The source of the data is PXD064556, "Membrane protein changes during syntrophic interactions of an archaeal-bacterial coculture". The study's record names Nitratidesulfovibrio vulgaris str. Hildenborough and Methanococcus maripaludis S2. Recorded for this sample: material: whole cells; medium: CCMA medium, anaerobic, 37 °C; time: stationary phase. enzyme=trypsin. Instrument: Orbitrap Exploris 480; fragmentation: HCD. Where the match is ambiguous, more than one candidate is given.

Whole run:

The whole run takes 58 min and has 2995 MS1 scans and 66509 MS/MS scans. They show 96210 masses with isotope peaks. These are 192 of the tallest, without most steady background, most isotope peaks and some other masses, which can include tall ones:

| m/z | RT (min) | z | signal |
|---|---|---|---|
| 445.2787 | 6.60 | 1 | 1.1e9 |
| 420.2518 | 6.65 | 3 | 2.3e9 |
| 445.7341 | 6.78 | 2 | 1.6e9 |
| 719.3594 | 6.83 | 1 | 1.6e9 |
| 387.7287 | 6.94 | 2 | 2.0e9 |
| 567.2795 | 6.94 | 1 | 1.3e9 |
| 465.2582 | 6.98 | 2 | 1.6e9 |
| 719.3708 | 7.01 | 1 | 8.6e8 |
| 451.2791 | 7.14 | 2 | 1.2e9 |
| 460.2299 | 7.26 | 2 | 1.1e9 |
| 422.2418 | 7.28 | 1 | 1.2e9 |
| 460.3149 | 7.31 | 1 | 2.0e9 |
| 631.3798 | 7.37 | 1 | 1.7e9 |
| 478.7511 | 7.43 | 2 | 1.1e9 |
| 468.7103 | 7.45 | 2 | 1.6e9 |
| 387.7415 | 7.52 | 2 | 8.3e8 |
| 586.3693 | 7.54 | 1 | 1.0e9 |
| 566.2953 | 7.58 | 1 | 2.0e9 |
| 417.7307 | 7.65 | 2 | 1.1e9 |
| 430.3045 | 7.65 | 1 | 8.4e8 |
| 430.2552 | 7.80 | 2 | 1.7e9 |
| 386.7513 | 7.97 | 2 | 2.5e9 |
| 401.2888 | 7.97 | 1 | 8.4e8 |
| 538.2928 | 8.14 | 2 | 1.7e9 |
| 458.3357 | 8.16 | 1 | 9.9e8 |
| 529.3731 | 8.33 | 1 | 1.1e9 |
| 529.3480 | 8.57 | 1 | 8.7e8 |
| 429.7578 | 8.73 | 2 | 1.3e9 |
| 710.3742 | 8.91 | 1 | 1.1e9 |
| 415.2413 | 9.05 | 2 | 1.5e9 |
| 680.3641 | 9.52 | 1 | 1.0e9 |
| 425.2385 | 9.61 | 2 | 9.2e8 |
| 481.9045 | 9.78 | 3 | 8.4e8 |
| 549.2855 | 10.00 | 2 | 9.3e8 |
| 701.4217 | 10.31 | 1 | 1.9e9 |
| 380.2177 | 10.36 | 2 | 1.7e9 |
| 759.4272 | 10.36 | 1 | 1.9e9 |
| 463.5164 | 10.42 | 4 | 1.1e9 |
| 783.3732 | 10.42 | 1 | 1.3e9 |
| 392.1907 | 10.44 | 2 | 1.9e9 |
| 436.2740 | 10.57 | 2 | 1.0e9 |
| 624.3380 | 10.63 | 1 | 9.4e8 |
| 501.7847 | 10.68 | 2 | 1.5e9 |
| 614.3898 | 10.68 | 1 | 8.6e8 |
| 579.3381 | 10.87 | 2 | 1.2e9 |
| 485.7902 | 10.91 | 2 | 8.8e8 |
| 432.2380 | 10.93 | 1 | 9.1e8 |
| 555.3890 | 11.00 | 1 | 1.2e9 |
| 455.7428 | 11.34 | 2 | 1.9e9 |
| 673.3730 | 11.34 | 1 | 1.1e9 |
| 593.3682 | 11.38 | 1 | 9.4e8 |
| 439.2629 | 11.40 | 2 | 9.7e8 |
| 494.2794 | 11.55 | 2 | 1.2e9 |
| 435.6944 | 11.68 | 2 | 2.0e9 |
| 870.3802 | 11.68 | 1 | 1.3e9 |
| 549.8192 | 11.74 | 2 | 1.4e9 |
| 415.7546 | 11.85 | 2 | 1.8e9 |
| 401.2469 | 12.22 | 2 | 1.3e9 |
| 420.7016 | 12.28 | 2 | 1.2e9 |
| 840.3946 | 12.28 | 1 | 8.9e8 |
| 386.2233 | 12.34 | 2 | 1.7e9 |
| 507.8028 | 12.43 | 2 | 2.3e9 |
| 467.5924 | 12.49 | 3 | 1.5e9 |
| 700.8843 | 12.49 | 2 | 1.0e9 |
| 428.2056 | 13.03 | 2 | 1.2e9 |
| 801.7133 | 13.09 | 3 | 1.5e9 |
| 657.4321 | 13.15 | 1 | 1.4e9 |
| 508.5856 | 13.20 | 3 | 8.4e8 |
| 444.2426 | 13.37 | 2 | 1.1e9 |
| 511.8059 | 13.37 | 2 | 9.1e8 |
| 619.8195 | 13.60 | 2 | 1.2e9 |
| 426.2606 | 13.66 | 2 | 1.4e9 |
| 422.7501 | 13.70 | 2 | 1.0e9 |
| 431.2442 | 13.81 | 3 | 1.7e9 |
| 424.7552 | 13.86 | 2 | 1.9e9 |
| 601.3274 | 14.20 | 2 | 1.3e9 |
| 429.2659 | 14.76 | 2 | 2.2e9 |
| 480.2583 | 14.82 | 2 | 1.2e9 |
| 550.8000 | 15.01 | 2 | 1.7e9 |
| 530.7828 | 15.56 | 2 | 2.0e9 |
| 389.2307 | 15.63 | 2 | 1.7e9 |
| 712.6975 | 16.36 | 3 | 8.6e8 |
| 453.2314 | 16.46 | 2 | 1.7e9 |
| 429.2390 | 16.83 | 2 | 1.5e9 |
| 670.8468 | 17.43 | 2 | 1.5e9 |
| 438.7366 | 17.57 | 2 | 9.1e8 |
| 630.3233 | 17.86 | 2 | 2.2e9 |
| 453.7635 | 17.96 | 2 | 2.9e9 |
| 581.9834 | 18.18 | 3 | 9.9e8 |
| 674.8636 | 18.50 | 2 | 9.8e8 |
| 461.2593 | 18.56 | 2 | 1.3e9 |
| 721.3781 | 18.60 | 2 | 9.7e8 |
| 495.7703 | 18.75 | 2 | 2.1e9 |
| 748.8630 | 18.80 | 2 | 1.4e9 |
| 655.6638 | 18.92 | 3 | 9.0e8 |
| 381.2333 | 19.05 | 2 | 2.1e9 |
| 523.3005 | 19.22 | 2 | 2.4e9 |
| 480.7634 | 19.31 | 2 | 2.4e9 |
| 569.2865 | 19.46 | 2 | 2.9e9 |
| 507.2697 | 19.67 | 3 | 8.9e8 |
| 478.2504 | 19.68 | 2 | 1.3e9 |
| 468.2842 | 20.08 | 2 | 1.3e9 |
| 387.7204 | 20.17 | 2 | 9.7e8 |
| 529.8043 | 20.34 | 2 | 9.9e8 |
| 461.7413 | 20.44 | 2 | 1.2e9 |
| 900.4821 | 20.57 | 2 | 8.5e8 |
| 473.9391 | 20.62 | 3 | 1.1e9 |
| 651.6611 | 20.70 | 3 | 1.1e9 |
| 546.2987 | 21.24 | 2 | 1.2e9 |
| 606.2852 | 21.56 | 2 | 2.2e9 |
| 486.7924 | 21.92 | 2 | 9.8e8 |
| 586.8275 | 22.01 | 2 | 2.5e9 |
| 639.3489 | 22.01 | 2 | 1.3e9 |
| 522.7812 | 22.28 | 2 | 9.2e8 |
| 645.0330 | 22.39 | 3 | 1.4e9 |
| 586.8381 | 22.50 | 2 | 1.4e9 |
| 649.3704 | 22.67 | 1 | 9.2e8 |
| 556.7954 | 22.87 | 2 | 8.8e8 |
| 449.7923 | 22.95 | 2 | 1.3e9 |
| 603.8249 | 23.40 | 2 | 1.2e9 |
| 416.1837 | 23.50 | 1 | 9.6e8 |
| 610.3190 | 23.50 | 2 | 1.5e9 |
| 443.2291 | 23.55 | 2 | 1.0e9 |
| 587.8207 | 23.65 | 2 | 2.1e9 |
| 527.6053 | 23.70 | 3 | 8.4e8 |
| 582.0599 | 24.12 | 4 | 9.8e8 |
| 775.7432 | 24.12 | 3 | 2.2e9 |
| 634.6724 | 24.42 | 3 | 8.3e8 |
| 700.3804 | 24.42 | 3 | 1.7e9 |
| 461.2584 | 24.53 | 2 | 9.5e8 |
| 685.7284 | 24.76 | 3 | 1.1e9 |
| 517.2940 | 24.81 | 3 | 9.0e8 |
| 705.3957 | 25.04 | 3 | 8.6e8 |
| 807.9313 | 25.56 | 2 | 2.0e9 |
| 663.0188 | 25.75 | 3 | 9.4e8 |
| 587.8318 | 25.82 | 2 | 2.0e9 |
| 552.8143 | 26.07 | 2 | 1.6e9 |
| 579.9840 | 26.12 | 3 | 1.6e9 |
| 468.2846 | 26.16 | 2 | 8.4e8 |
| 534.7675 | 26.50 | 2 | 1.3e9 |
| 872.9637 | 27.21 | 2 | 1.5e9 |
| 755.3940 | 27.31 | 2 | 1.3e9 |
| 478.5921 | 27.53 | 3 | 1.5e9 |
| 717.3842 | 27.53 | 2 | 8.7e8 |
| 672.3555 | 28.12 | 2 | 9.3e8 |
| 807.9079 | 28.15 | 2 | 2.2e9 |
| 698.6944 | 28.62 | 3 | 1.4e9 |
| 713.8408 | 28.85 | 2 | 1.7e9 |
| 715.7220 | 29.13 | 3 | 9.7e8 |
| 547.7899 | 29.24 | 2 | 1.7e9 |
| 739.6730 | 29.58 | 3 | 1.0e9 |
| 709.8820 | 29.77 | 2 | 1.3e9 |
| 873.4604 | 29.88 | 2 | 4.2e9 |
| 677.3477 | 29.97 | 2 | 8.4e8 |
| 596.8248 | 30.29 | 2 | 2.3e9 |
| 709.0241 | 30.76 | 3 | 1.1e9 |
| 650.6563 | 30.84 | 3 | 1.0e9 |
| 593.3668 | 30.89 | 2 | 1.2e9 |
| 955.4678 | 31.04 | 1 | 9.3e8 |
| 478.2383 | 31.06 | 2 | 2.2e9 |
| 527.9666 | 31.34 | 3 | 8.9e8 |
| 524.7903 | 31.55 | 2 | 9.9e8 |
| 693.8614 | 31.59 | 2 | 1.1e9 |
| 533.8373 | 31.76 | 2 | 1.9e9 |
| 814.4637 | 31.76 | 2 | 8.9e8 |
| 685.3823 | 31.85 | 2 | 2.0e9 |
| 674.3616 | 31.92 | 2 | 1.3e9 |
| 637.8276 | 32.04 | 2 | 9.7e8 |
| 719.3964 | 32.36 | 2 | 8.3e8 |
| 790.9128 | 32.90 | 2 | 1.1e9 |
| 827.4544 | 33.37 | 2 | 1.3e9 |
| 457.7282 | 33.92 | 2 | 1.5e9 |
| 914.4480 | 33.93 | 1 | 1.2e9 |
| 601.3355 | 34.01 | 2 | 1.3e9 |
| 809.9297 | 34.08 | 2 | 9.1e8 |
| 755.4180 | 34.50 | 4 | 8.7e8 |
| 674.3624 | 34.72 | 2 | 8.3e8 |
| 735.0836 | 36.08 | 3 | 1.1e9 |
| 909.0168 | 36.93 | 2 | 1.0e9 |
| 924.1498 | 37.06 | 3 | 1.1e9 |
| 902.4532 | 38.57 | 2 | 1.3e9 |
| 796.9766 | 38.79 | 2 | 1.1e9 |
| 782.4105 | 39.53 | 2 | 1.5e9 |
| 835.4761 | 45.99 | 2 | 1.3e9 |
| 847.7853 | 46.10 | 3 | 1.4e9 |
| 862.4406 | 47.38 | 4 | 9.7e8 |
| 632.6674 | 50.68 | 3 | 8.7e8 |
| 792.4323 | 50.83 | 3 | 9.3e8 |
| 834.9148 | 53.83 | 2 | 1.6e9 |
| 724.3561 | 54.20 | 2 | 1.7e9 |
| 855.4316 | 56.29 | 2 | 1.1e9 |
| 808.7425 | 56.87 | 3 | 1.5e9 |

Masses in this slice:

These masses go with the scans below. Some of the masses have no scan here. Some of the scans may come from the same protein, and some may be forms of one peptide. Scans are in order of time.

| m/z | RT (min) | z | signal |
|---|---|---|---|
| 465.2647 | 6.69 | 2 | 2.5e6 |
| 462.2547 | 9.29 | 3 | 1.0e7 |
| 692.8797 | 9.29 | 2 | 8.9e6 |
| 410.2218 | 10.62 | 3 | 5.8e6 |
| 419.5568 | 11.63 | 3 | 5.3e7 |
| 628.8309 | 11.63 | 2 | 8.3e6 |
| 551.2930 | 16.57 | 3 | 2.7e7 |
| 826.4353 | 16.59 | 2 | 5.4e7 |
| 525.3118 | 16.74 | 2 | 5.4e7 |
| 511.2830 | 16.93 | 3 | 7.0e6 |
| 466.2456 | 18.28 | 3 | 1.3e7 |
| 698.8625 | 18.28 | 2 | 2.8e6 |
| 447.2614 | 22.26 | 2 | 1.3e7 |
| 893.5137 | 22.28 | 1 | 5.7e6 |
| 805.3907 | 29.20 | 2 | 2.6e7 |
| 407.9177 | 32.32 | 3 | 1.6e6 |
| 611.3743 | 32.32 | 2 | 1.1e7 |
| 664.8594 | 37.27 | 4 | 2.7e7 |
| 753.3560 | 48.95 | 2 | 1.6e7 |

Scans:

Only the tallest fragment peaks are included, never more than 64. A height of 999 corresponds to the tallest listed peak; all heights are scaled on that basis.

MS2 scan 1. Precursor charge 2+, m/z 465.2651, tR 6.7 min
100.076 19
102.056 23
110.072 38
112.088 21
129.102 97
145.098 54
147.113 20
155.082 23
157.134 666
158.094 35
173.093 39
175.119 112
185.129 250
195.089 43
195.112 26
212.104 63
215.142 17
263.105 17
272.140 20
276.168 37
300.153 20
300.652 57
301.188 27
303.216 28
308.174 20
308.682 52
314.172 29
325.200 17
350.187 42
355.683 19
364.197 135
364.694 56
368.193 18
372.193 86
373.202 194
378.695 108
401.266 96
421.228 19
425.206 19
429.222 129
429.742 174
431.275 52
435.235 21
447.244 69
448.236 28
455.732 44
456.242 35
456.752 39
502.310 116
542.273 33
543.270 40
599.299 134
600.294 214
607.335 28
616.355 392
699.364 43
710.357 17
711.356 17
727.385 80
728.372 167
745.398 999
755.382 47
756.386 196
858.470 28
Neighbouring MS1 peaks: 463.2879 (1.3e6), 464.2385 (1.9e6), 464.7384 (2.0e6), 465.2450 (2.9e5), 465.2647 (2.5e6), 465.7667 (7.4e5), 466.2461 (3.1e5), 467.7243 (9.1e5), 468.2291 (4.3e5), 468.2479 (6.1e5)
Ions assigned: 102.056 imm E, 112.088 imm R-NH3, 157.134 a2, 158.094 y1-NH3, 175.119 y1, 185.129 b2, 303.216 y2, 308.682 y5++, 314.172 b3, 364.197 y6-H2O++, 364.694 y6-NH3++, 373.202 y6++, 421.228 y7-NH3++, 429.742 y7++, 431.275 y3, 456.752 p-NH3++, 502.310 y4, 616.355 y5, 727.385 y6-H2O, 728.372 y6-NH3, 745.398 y6
Proposed sequence: AIENAQKR [0.99]
From: Protein translocase subunit SecA (secA, Q72DV4, Nitratidesulfovibrio vulgaris)

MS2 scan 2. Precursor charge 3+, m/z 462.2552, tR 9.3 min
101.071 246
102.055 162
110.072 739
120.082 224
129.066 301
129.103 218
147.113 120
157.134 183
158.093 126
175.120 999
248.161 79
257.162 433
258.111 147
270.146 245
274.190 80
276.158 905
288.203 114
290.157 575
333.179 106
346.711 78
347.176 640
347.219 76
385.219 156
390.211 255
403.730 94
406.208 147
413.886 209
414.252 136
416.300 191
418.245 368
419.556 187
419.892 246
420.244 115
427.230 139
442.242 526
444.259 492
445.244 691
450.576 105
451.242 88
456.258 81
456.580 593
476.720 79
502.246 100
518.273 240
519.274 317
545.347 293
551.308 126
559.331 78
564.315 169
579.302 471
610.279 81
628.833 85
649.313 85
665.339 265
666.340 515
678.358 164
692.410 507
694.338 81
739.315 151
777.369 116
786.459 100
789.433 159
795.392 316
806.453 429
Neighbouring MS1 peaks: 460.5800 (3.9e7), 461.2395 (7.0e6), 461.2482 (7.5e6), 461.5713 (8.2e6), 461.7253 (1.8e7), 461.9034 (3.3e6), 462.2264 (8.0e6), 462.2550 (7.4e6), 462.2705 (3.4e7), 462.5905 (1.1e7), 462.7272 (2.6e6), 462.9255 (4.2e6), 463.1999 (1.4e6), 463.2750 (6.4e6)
Ions assigned: 102.055 imm E, 110.072 imm H, 120.082 imm F, 129.103 y1-H2O, 147.113 y1, 290.157 b5++, 346.711 y5++, 347.176 b6++, 385.219 b3, 403.730 y6++, 416.300 y3, 442.242 b4, 456.580 p-NH3+++, 476.720 b8-NH3++, 545.347 y4, 551.308 a5, 579.302 b5, 692.410 y5, 789.433 y6-NH3, 806.453 y6
Proposed sequence: RVEGHNFEIRK [0.99]
From: Protein translocase subunit SecA (secA, Q72DV4, Nitratidesulfovibrio vulgaris)

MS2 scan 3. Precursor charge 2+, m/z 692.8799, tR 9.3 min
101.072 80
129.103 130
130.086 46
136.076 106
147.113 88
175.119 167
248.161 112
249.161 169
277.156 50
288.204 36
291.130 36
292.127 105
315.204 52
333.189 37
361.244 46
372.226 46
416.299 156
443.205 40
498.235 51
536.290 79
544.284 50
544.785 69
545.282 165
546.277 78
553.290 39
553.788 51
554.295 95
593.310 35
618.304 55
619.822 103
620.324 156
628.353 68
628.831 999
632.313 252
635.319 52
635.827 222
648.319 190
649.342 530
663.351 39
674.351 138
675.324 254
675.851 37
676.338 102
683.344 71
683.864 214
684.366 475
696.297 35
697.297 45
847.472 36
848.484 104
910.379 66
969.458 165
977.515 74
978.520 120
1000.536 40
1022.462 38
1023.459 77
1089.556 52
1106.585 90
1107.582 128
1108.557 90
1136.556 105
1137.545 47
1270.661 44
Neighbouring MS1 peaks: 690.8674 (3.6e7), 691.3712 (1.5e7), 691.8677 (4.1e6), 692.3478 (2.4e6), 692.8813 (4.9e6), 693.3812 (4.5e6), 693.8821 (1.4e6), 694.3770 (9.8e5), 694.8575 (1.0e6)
Ions assigned: 129.103 y1-H2O, 130.086 y1-NH3, 147.113 y1, 416.299 y3, 619.822 b10++, 620.324 b10++ M+1, 684.366 p-NH3++, 969.458 b8, 1000.536 y8
Proposed sequence: RVEGHNFEIRK [0.90]
From: Protein translocase subunit SecA (secA, Q72DV4, Nitratidesulfovibrio vulgaris)

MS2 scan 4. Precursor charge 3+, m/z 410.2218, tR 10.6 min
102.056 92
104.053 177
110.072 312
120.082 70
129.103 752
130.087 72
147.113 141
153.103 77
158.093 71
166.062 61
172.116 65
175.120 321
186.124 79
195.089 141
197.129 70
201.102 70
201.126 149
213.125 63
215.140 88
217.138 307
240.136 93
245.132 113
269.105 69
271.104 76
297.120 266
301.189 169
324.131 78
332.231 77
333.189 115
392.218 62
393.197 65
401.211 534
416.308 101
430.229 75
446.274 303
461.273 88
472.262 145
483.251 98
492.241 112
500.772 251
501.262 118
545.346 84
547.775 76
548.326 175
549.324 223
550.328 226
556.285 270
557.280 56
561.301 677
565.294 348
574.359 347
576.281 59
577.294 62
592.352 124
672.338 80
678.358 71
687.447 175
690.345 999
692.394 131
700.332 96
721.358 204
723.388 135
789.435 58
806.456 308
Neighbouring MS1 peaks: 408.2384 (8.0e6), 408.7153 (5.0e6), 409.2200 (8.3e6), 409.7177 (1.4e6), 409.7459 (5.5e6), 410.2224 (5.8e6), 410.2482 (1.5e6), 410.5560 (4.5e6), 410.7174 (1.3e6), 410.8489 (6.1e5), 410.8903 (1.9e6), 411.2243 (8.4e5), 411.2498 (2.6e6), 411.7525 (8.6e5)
Compared with scan 2, this peptide measures about 156.10 Da lighter. Shared peaks include that scan's y1, y4 and y6.
Ions assigned: 102.056 imm E, 110.072 imm H, 120.082 imm F, 129.103 y1-H2O, 130.087 y1-NH3, 147.113 y1, 201.126 a2, 472.262 y7++, 500.772 y8++, 545.346 y4, 556.285 y9-H2O++, 565.294 y9++, 789.435 y6-NH3, 806.456 y6
Proposed sequence: VEGHNFEIRK [0.99]
From: Protein translocase subunit SecA (secA, Q72DV4, Nitratidesulfovibrio vulgaris)
Likely also present: MLLEGKK [z=2] - 245.132 b2, 332.231 y3, 461.273 y4, 574.359 y5, 687.447 y6

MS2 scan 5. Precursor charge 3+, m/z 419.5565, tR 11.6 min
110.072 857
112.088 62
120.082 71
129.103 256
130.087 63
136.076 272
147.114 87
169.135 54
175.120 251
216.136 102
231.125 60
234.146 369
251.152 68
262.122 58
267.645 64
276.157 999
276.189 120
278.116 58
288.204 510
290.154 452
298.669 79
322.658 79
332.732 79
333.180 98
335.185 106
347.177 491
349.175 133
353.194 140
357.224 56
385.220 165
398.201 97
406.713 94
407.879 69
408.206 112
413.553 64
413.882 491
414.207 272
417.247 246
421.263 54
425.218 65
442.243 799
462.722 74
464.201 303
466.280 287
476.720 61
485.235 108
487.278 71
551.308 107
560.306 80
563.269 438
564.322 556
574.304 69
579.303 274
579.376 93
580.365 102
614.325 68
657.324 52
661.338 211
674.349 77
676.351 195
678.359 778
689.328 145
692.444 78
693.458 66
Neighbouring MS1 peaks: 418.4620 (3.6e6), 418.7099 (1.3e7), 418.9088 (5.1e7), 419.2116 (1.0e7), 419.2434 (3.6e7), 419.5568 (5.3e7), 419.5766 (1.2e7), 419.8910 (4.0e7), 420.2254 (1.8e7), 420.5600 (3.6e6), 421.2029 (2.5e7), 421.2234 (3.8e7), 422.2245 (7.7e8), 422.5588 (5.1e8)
Relative to scan 2, the neutral mass is about 128.10 Da lighter. Recurring here: that scan's b3, b4, b5, b5++ and b6++. Shifted by that mass: that scan's y3 to 288.204 (y2 here), y4 to 417.247 (y3 here), y5 to 564.322 (y4 here), y6 to 678.359 (y5 here).
Ions assigned: 110.072 imm H, 112.088 imm R-NH3, 120.082 imm F, 175.120 y1, 262.122 NF internal, 288.204 y2, 290.154 b5++, 347.177 b6++, 357.224 a3, 385.220 b3, 413.553 p-H2O+++, 413.882 p-NH3+++, 417.247 y3, 425.218 b4-NH3, 442.243 b4, 476.720 b8-NH3++, 485.235 b8++, 551.308 a5, 564.322 y4, 579.303 b5, 661.338 y5-NH3, 678.359 y5
Proposed sequence: RVEGHNFEIR [0.99]
From: Protein translocase subunit SecA (secA, Q72DV4, Nitratidesulfovibrio vulgaris)
Likely also present: SKHILIVDDSK [z=3] - 147.114 y1, 216.136 b2, 234.146 y2, 349.175 y3, 353.194 b3, 464.201 y4, 466.280 b4, 563.269 y5, 676.351 y6, 692.444 b6

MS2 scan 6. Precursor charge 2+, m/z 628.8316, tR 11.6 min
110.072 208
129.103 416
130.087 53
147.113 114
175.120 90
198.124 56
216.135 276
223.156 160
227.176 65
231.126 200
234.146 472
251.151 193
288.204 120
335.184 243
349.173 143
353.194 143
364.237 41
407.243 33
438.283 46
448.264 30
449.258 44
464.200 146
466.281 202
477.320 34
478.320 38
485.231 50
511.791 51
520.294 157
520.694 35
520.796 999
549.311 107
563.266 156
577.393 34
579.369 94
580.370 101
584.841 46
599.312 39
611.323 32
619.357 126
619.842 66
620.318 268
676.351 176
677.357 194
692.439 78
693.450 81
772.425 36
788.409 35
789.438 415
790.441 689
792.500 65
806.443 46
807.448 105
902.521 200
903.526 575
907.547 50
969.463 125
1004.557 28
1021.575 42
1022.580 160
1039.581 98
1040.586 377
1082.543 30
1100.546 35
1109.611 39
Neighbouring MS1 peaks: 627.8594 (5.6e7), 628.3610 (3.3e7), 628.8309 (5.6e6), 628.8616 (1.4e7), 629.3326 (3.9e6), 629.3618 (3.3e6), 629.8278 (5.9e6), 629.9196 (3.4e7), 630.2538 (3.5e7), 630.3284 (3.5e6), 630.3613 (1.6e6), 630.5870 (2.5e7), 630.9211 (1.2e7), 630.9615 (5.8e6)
The same neutral mass as scan 5, in a different charge state and at about the same time. Recurring here: scan 5's b8++, y1 and y2.
Ions assigned: 110.072 imm H, 175.120 y1, 288.204 y2, 485.231 b8++, 620.318 p-NH3++, 969.463 b8, 1082.543 b9, 1100.546 y9
Proposed sequence: RVEGHNFEIR [0.85]
From: Protein translocase subunit SecA (secA, Q72DV4, Nitratidesulfovibrio vulgaris)
Likely also present: SKHILIVDDSK [z=2] - 147.113 y1, 216.135 b2, 234.146 y2, 349.173 y3, 353.194 b3, 464.200 y4, 466.281 b4, 563.266 y5, 676.351 y6, 789.438 y7, 902.521 y8, 1021.575 b9, 1039.581 y9

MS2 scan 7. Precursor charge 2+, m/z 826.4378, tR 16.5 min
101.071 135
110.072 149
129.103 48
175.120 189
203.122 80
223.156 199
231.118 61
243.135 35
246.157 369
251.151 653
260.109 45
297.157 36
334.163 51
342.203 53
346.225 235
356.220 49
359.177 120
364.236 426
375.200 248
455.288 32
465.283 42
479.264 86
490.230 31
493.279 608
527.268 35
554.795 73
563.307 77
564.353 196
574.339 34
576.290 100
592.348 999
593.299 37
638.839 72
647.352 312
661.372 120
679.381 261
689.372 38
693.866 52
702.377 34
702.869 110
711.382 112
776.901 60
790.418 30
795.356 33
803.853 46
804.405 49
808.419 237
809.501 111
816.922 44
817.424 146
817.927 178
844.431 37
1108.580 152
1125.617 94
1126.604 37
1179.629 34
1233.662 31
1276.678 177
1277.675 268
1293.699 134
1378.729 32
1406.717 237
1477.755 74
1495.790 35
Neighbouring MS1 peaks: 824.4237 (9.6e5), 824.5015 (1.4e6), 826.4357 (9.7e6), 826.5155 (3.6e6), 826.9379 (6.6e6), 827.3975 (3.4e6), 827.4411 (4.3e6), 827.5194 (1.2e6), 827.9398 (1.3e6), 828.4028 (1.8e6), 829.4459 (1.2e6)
Ions assigned: 101.071 imm Q, 175.120 y1, 203.122 a2, 231.118 b2, 246.157 y2, 260.109 MQ internal, 297.157 QPA internal, 359.177 b3, 375.200 y3, 479.264 y8++, 490.230 y4, 527.268 b5, 554.795 y10-NH3++, 563.307 y10++, 638.839 y12-NH3++, 647.352 y12++, 702.377 y13-H2O++, 702.869 y13-NH3++, 711.382 y13++, 776.901 y14++, 817.424 p-H2O++, 817.927 p-NH3++, 844.431 y7, 1108.580 y10-NH3, 1125.617 y10, 1276.678 y12-NH3, 1277.675 b12, 1293.699 y12, 1378.729 a13, 1406.717 b13, 1477.755 b14
Proposed sequence: VMQPAPALPTRDEAR [0.99]
From: Protein translocase subunit SecA (secA, Q72DV4, Nitratidesulfovibrio vulgaris)

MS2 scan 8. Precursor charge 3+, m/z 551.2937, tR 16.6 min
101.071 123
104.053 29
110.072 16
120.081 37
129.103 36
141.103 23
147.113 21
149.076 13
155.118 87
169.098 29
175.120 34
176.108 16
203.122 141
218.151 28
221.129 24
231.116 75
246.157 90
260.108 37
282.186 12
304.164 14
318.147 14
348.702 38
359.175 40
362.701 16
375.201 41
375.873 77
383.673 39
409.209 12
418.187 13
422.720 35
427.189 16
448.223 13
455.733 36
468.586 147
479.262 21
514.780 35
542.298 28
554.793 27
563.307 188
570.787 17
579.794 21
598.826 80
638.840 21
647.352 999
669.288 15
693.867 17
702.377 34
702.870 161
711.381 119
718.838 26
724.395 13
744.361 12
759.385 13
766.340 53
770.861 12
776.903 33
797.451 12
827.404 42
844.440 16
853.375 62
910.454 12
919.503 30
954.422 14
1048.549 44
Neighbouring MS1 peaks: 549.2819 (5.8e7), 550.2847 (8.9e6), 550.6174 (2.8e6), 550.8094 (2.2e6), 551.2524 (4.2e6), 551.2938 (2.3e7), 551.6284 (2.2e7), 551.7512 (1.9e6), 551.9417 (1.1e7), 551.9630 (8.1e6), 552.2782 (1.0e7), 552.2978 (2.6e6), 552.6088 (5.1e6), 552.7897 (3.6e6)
Same neutral mass as scan 7, at another charge and at about the same time. Recurring here: that scan's y1, y2, y3, y8++, y10++, y12++, y13++ and y14++.
Ions assigned: 101.071 imm Q, 104.053 imm M, 141.103 PA-CO internal, 169.098 PA internal, 175.120 y1, 203.122 a2, 231.116 b2, 246.157 y2, 260.108 MQ internal, 359.175 b3, 375.201 y3, 422.720 y7++, 479.262 y8++, 514.780 y9++, 554.793 y10-NH3++, 563.307 y10++, 598.826 y11++, 638.840 y12-NH3++, 647.352 y12++, 702.377 y13-H2O++, 702.870 y13-NH3++, 711.381 y13++, 776.903 y14++, 827.404 y7-NH3
Proposed sequence: VMQPAPALPTRDEAR [0.99]
From: Protein translocase subunit SecA (secA, Q72DV4, Nitratidesulfovibrio vulgaris)
Likely also present: FTSPEDYSR [z=2] - 669.288 y5, 766.340 y6, 853.375 y7, 954.422 y8

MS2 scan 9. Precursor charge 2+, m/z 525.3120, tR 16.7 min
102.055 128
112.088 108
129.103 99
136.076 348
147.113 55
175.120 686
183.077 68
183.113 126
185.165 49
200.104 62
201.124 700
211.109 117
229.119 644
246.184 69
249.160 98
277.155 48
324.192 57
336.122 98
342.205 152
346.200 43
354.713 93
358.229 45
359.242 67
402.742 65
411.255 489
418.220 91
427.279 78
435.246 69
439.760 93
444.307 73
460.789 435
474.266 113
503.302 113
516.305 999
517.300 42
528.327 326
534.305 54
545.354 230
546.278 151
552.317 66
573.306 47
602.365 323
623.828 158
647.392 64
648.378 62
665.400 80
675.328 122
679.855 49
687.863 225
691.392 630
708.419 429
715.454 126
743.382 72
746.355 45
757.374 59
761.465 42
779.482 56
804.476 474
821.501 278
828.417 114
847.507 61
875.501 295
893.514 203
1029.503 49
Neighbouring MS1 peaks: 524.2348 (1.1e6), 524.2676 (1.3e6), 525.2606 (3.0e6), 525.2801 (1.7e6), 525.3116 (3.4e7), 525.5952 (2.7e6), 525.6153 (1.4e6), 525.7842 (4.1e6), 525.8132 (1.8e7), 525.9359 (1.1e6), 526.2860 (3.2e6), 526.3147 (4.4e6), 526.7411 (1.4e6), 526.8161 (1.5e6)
Ions assigned: 102.055 a1, 112.088 imm R-NH3, 136.076 imm Y, 175.120 y1, 201.124 a2, 211.109 b2-H2O, 229.119 b2, 249.160 IY-CO internal, 277.155 IY internal, 324.192 b3-H2O, 342.205 b3, 346.200 y5-NH3++, 354.713 y5++, 402.742 y6-NH3++, 411.255 y6++, 427.279 y3-NH3, 444.307 y3, 460.789 y7++, 516.305 p-H2O++, 528.327 y4-NH3, 534.305 YTLR internal, 545.354 y4, 691.392 y5-NH3, 708.419 y5, 804.476 y6-NH3, 821.501 y6, 847.507 a7, 875.501 b7
Proposed sequence: EVIYTLRR [0.99]
From: Protein translocase subunit SecA (secA, Q72DV4, Nitratidesulfovibrio vulgaris)
Likely also present: GDYIKDIAR [z=2] - 336.122 b3, 359.242 y3, 474.266 y4, 602.365 y5, 715.454 y6

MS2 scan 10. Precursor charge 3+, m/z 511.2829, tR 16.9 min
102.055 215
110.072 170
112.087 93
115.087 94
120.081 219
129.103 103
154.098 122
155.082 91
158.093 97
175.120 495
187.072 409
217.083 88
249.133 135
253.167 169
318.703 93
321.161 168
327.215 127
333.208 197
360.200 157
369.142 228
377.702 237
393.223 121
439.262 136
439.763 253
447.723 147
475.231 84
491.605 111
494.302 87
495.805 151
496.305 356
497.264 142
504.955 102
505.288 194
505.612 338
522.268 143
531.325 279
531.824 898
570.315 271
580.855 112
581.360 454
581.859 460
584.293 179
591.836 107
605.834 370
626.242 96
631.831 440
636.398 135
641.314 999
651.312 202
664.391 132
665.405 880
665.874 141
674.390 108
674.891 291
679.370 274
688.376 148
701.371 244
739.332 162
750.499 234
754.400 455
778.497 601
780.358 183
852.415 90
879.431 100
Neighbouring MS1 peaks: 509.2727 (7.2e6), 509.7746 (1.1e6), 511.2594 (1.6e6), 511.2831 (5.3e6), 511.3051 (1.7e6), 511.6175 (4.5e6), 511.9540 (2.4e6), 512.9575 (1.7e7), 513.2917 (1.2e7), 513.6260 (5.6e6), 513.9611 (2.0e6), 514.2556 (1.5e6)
Ions assigned: 102.055 imm E, 112.087 imm R-NH3, 120.081 imm F, 158.093 y1-NH3, 175.120 y1, 253.167 b2-NH3, 318.703 b5-NH3++, 327.215 b5++, 393.223 y3, 505.288 p-H2O+++, 505.612 p-NH3+++, 522.268 y4, 570.315 b9++, 605.834 b10++, 631.831 y10++, 636.398 b5-NH3, 651.312 y5, 679.370 b11++, 701.371 y11-NH3++, 780.358 y6, 879.431 y7
Proposed sequence: LRVQRVEEEAFR [0.90]
From: Protein translocase subunit SecA (secA, Q72DV4, Nitratidesulfovibrio vulgaris)

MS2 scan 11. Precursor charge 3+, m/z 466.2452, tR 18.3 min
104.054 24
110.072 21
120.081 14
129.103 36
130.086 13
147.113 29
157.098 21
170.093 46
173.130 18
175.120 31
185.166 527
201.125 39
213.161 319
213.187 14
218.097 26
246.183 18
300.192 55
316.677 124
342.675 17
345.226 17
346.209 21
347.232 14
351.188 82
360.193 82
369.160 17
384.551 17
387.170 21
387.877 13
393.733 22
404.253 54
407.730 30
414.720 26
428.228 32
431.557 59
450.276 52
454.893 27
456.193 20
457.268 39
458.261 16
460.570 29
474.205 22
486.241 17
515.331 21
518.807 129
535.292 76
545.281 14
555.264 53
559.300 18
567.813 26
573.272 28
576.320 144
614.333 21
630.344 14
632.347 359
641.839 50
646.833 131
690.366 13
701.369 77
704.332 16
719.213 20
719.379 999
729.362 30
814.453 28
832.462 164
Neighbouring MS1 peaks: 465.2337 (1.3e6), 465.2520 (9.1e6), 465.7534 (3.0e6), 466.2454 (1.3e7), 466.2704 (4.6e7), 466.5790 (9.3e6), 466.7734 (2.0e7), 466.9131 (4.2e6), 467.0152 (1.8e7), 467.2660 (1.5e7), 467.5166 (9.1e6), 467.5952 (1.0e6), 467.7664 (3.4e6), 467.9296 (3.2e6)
Ions assigned: 104.054 imm M, 110.072 imm H, 175.120 y1, 218.097 a2, 345.226 y3, 346.209 y9+++, 384.551 y10+++, 393.733 y7++, 428.228 y11+++, 450.276 y8++, 460.570 p-NH3+++, 515.331 y5, 518.807 y9++, 555.264 b10++, 576.320 y10++, 641.839 y11++
Proposed sequence: NMDHLRDGIGLR [0.90]
From: Protein translocase subunit SecA (secA, Q72DV4, Nitratidesulfovibrio vulgaris)

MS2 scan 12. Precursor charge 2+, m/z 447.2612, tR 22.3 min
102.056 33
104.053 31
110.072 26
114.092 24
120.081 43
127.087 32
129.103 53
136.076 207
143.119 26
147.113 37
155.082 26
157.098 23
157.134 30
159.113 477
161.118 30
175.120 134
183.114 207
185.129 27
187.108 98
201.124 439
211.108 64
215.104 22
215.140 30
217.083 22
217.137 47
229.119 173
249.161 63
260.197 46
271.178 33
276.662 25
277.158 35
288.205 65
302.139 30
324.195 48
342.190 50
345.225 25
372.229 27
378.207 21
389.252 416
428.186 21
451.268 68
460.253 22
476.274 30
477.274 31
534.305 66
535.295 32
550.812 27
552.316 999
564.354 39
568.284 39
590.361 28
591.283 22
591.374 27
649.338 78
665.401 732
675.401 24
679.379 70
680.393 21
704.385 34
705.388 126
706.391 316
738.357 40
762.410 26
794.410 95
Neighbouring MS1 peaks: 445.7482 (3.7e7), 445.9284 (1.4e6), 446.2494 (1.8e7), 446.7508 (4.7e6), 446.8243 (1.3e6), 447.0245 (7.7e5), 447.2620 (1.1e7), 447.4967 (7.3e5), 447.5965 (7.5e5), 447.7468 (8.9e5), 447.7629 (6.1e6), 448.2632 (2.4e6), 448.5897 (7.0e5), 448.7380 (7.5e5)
Against scan 9, this peptide measures about 156.10 Da lighter. Recurring here: scan 9's b2 and y1. Shifted by that mass, divided by the ion's charge: that scan's y3 to 288.205 (y2 here), y4 to 389.252 (y3 here), y5 to 552.316 (y4 here), y5++ to 276.662 (y4++ here), y6 to 665.401 (y5 here).
Ions assigned: 102.056 a1, 136.076 imm Y, 175.120 y1, 201.124 a2, 211.108 b2-H2O, 215.140 TL internal, 229.119 b2, 249.161 IY-CO internal, 271.178 y2-NH3, 276.662 y4++, 277.158 IY internal, 288.205 y2, 324.195 b3-H2O, 372.229 y3-NH3, 378.207 IYT internal, 389.252 y3, 477.274 VIYT internal, 534.305 y4-H2O, 535.295 y4-NH3, 552.316 y4, 665.401 y5
Proposed sequence: EVIYTLR [0.99]
From: Protein translocase subunit SecA (secA, Q72DV4, Nitratidesulfovibrio vulgaris)

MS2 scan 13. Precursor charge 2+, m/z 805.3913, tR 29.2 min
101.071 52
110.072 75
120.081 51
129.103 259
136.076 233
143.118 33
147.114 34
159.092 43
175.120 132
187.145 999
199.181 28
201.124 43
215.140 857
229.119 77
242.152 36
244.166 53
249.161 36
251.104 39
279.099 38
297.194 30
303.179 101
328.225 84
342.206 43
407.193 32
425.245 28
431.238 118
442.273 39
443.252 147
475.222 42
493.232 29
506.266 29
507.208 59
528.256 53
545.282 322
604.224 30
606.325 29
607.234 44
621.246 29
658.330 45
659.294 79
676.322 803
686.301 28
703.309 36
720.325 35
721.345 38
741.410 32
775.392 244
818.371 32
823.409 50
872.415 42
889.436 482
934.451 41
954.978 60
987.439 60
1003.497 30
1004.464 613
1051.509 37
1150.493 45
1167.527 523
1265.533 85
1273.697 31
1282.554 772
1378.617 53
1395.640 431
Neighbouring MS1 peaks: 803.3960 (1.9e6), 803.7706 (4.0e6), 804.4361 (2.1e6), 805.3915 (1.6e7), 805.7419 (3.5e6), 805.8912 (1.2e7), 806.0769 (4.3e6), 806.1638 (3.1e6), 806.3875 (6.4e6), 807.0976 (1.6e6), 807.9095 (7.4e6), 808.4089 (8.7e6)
Ions assigned: 101.071 imm Q, 136.076 imm Y, 175.120 y1, 187.145 a2, 201.124 LD-CO internal, 215.140 b2, 229.119 LD internal, 251.104 DY-CO internal, 279.099 DY internal, 303.179 y2, 328.225 b3, 342.206 LLD internal, 425.245 b4-H2O, 431.238 y3, 443.252 b4, 507.208 LDYD internal, 528.256 y4-NH3, 545.282 y4, 659.294 y5-NH3, 676.322 y5, 721.345 b6, 775.392 y6, 872.415 y7-NH3, 889.436 y7, 934.451 b8, 987.439 y8-NH3, 1004.464 y8, 1150.493 y9-NH3, 1167.527 y9, 1265.533 y10-NH3, 1282.554 y10, 1378.617 y11-NH3, 1395.640 y11
Proposed sequence: TLLDYDNVMNQQR [0.99]
From: Protein translocase subunit SecA (secA, Q72DV4, Nitratidesulfovibrio vulgaris)

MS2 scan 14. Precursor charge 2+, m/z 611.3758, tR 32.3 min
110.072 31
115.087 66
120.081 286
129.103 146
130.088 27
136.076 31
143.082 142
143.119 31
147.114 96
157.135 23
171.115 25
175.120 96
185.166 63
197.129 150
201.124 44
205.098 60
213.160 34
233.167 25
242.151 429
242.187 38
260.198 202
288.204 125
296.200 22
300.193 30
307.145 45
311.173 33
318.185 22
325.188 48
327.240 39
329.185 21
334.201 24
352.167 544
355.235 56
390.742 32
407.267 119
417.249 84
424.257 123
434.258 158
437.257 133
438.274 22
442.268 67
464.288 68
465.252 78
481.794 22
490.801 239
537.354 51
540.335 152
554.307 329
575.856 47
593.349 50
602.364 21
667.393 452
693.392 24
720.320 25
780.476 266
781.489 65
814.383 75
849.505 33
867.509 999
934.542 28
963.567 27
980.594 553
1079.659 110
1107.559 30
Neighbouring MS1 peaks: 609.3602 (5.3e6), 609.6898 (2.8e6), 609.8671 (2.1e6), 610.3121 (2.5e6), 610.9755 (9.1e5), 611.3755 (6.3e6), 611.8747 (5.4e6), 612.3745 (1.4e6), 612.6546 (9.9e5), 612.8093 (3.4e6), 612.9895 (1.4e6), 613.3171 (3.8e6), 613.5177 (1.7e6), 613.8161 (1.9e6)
Ions assigned: 110.072 imm H, 115.087 a2, 143.082 b2, 143.119 AV-CO internal, 171.115 AV internal, 175.120 y1, 185.166 VL-CO internal, 201.124 LS internal, 213.160 VL internal, 242.151 b3, 288.204 y2, 300.193 VLS internal, 327.240 a4, 334.201 y5++, 355.235 b4, 390.742 y6++, 417.249 y3, 424.257 b5-H2O, 434.258 y7++, 442.268 b5, 481.794 y8-H2O++, 490.801 y8++, 540.335 y9++, 554.307 y4, 575.856 y10++, 602.364 p-H2O++, 667.393 y5, 780.476 y6, 849.505 y7-H2O, 867.509 y7, 934.542 b9, 963.567 y8-NH3, 980.594 y8, 1079.659 y9
Proposed sequence: AAVLSILHELR [0.99]
From: Protein translocase subunit SecA (secA, Q72DV4, Nitratidesulfovibrio vulgaris)

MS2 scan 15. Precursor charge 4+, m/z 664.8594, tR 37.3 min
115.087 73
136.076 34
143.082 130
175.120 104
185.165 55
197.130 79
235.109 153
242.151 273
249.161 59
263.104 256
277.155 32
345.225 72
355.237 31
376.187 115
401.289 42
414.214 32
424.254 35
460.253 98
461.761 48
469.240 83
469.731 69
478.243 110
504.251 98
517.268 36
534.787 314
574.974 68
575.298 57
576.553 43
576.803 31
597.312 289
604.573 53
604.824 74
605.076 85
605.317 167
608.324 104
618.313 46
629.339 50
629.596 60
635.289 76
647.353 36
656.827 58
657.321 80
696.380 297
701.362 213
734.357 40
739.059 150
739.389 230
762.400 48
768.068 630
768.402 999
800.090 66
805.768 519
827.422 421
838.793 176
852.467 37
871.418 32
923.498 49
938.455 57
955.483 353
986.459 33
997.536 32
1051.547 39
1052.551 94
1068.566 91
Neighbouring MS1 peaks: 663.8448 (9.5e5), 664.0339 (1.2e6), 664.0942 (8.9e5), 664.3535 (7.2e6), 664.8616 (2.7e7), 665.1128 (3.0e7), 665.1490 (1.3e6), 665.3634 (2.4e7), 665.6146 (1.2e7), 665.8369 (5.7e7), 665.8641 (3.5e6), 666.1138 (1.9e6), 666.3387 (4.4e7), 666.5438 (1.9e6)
Against scan 14, the neutral mass is about 1434.67 Da heavier. The peaks in common include that scan's b2, b3, b4 and y1.
Ions assigned: 115.087 a2, 136.076 imm Y, 143.082 b2, 175.120 y1, 242.151 b3, 355.237 b4, 401.289 y3, 424.254 b5-H2O, 461.761 y7++, 574.974 y14+++, 604.573 y20++++, 604.824 y20++++ M+1, 605.076 y20++++ M+2, 605.317 y10++, 629.339 y21++++, 629.596 y21++++ M+1, 701.362 y17+++, 739.059 y18+++, 739.389 y18+++ M+1, 768.068 y19+++, 768.402 y19+++ M+1, 805.768 y20+++, 838.793 y21+++, 1051.547 y8
Proposed sequence: AAVLSILHELREDTGESYRDIIR [0.99]
From: Protein translocase subunit SecA (secA, Q72DV4, Nitratidesulfovibrio vulgaris)
Likely also present: DFLQMVHDAVR [z=2] - 263.104 b2, 345.225 y3, 376.187 b3, 460.253 y4, 504.251 b4, 597.312 y5, 635.289 b5, 696.380 y6, 734.357 b6, 827.422 y7, 871.418 b7, 955.483 y8, 1068.566 y9

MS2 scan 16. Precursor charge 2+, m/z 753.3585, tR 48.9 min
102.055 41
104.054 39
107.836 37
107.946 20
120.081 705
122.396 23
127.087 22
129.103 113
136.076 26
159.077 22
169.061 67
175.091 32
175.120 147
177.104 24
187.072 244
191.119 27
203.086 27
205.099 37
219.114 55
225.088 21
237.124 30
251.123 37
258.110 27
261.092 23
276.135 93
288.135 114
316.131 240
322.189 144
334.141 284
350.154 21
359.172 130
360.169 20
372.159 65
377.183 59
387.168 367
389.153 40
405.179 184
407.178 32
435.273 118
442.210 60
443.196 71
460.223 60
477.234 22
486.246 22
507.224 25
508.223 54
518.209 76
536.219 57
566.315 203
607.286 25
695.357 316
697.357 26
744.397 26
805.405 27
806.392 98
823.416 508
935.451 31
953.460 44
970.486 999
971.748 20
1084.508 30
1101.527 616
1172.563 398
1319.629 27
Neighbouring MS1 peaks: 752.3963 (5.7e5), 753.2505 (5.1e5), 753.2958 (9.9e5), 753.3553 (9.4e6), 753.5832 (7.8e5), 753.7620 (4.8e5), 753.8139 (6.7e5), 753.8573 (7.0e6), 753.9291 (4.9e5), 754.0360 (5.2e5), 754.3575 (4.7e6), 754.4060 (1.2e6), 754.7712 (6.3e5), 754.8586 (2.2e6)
Ions assigned: 102.055 a1, 104.054 imm M, 120.081 imm F, 159.077 a2, 169.061 b2-H2O, 175.091 AM-CO internal, 175.120 y1, 177.104 GF-CO internal, 187.072 b2, 191.119 FA-CO internal, 203.086 AM internal, 205.099 GF internal, 219.114 FA internal, 258.110 QE internal, 261.092 EM internal, 276.135 FQ internal, 316.131 b3-H2O, 322.189 y2, 334.141 b3, 350.154 FAM internal, 377.183 a4, 387.168 b4-H2O, 389.153 QEM internal, 405.179 b4, 407.178 MFQ internal, 435.273 y3, 477.234 y7-NH3++, 508.223 a5, 518.209 b5-H2O, 536.219 b5, 566.315 y4, 695.357 y5, 805.405 y6-H2O, 806.392 y6-NH3, 823.416 y6, 953.460 y7-NH3, 970.486 y7, 1084.508 y8-NH3, 1101.527 y8, 1172.563 y9, 1319.629 y10
Proposed sequence: EGFAMFQEMLFR [0.99]
From: Protein translocase subunit SecA (secA, Q72DV4, Nitratidesulfovibrio vulgaris)

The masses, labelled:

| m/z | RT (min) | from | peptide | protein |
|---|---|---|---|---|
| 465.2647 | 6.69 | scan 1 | AIENAQKR | secA |
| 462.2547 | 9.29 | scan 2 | RVEGHNFEIRK | secA |
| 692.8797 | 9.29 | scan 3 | RVEGHNFEIRK | secA |
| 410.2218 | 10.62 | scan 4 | VEGHNFEIRK | secA |
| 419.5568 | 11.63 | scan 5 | RVEGHNFEIR | secA |
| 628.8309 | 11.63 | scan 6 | RVEGHNFEIR | secA |
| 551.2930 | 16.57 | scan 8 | VMQPAPALPTRDEAR | secA |
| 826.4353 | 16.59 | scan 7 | VMQPAPALPTRDEAR | secA |
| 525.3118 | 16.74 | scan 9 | EVIYTLRR | secA |
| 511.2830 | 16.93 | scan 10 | LRVQRVEEEAFR | secA |
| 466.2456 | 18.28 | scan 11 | NMDHLRDGIGLR | secA |
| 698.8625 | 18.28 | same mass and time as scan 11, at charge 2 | NMDHLRDGIGLR | secA |
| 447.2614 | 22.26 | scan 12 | EVIYTLR | secA |
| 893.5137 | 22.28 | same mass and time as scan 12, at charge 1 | EVIYTLR | secA |
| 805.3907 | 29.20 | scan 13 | TLLDYDNVMNQQR | secA |
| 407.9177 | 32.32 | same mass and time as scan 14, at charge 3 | AAVLSILHELR | secA |
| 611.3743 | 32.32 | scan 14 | AAVLSILHELR | secA |
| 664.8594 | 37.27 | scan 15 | AAVLSILHELREDTGESYRDIIR | secA |
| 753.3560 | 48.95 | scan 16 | EGFAMFQEMLFR | secA |

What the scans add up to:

- Scans 1, 2, 3, 4, 5, 6, 7, 8, 9, 10, 11, 12, 13, 14, 15 and 16: 13 peptides of Protein translocase subunit SecA (secA, Q72DV4, Nitratidesulfovibrio vulgaris). These scans cover residues 579-617, 671-708, 725-736, 750-761 and 773-784 of its 833 residues.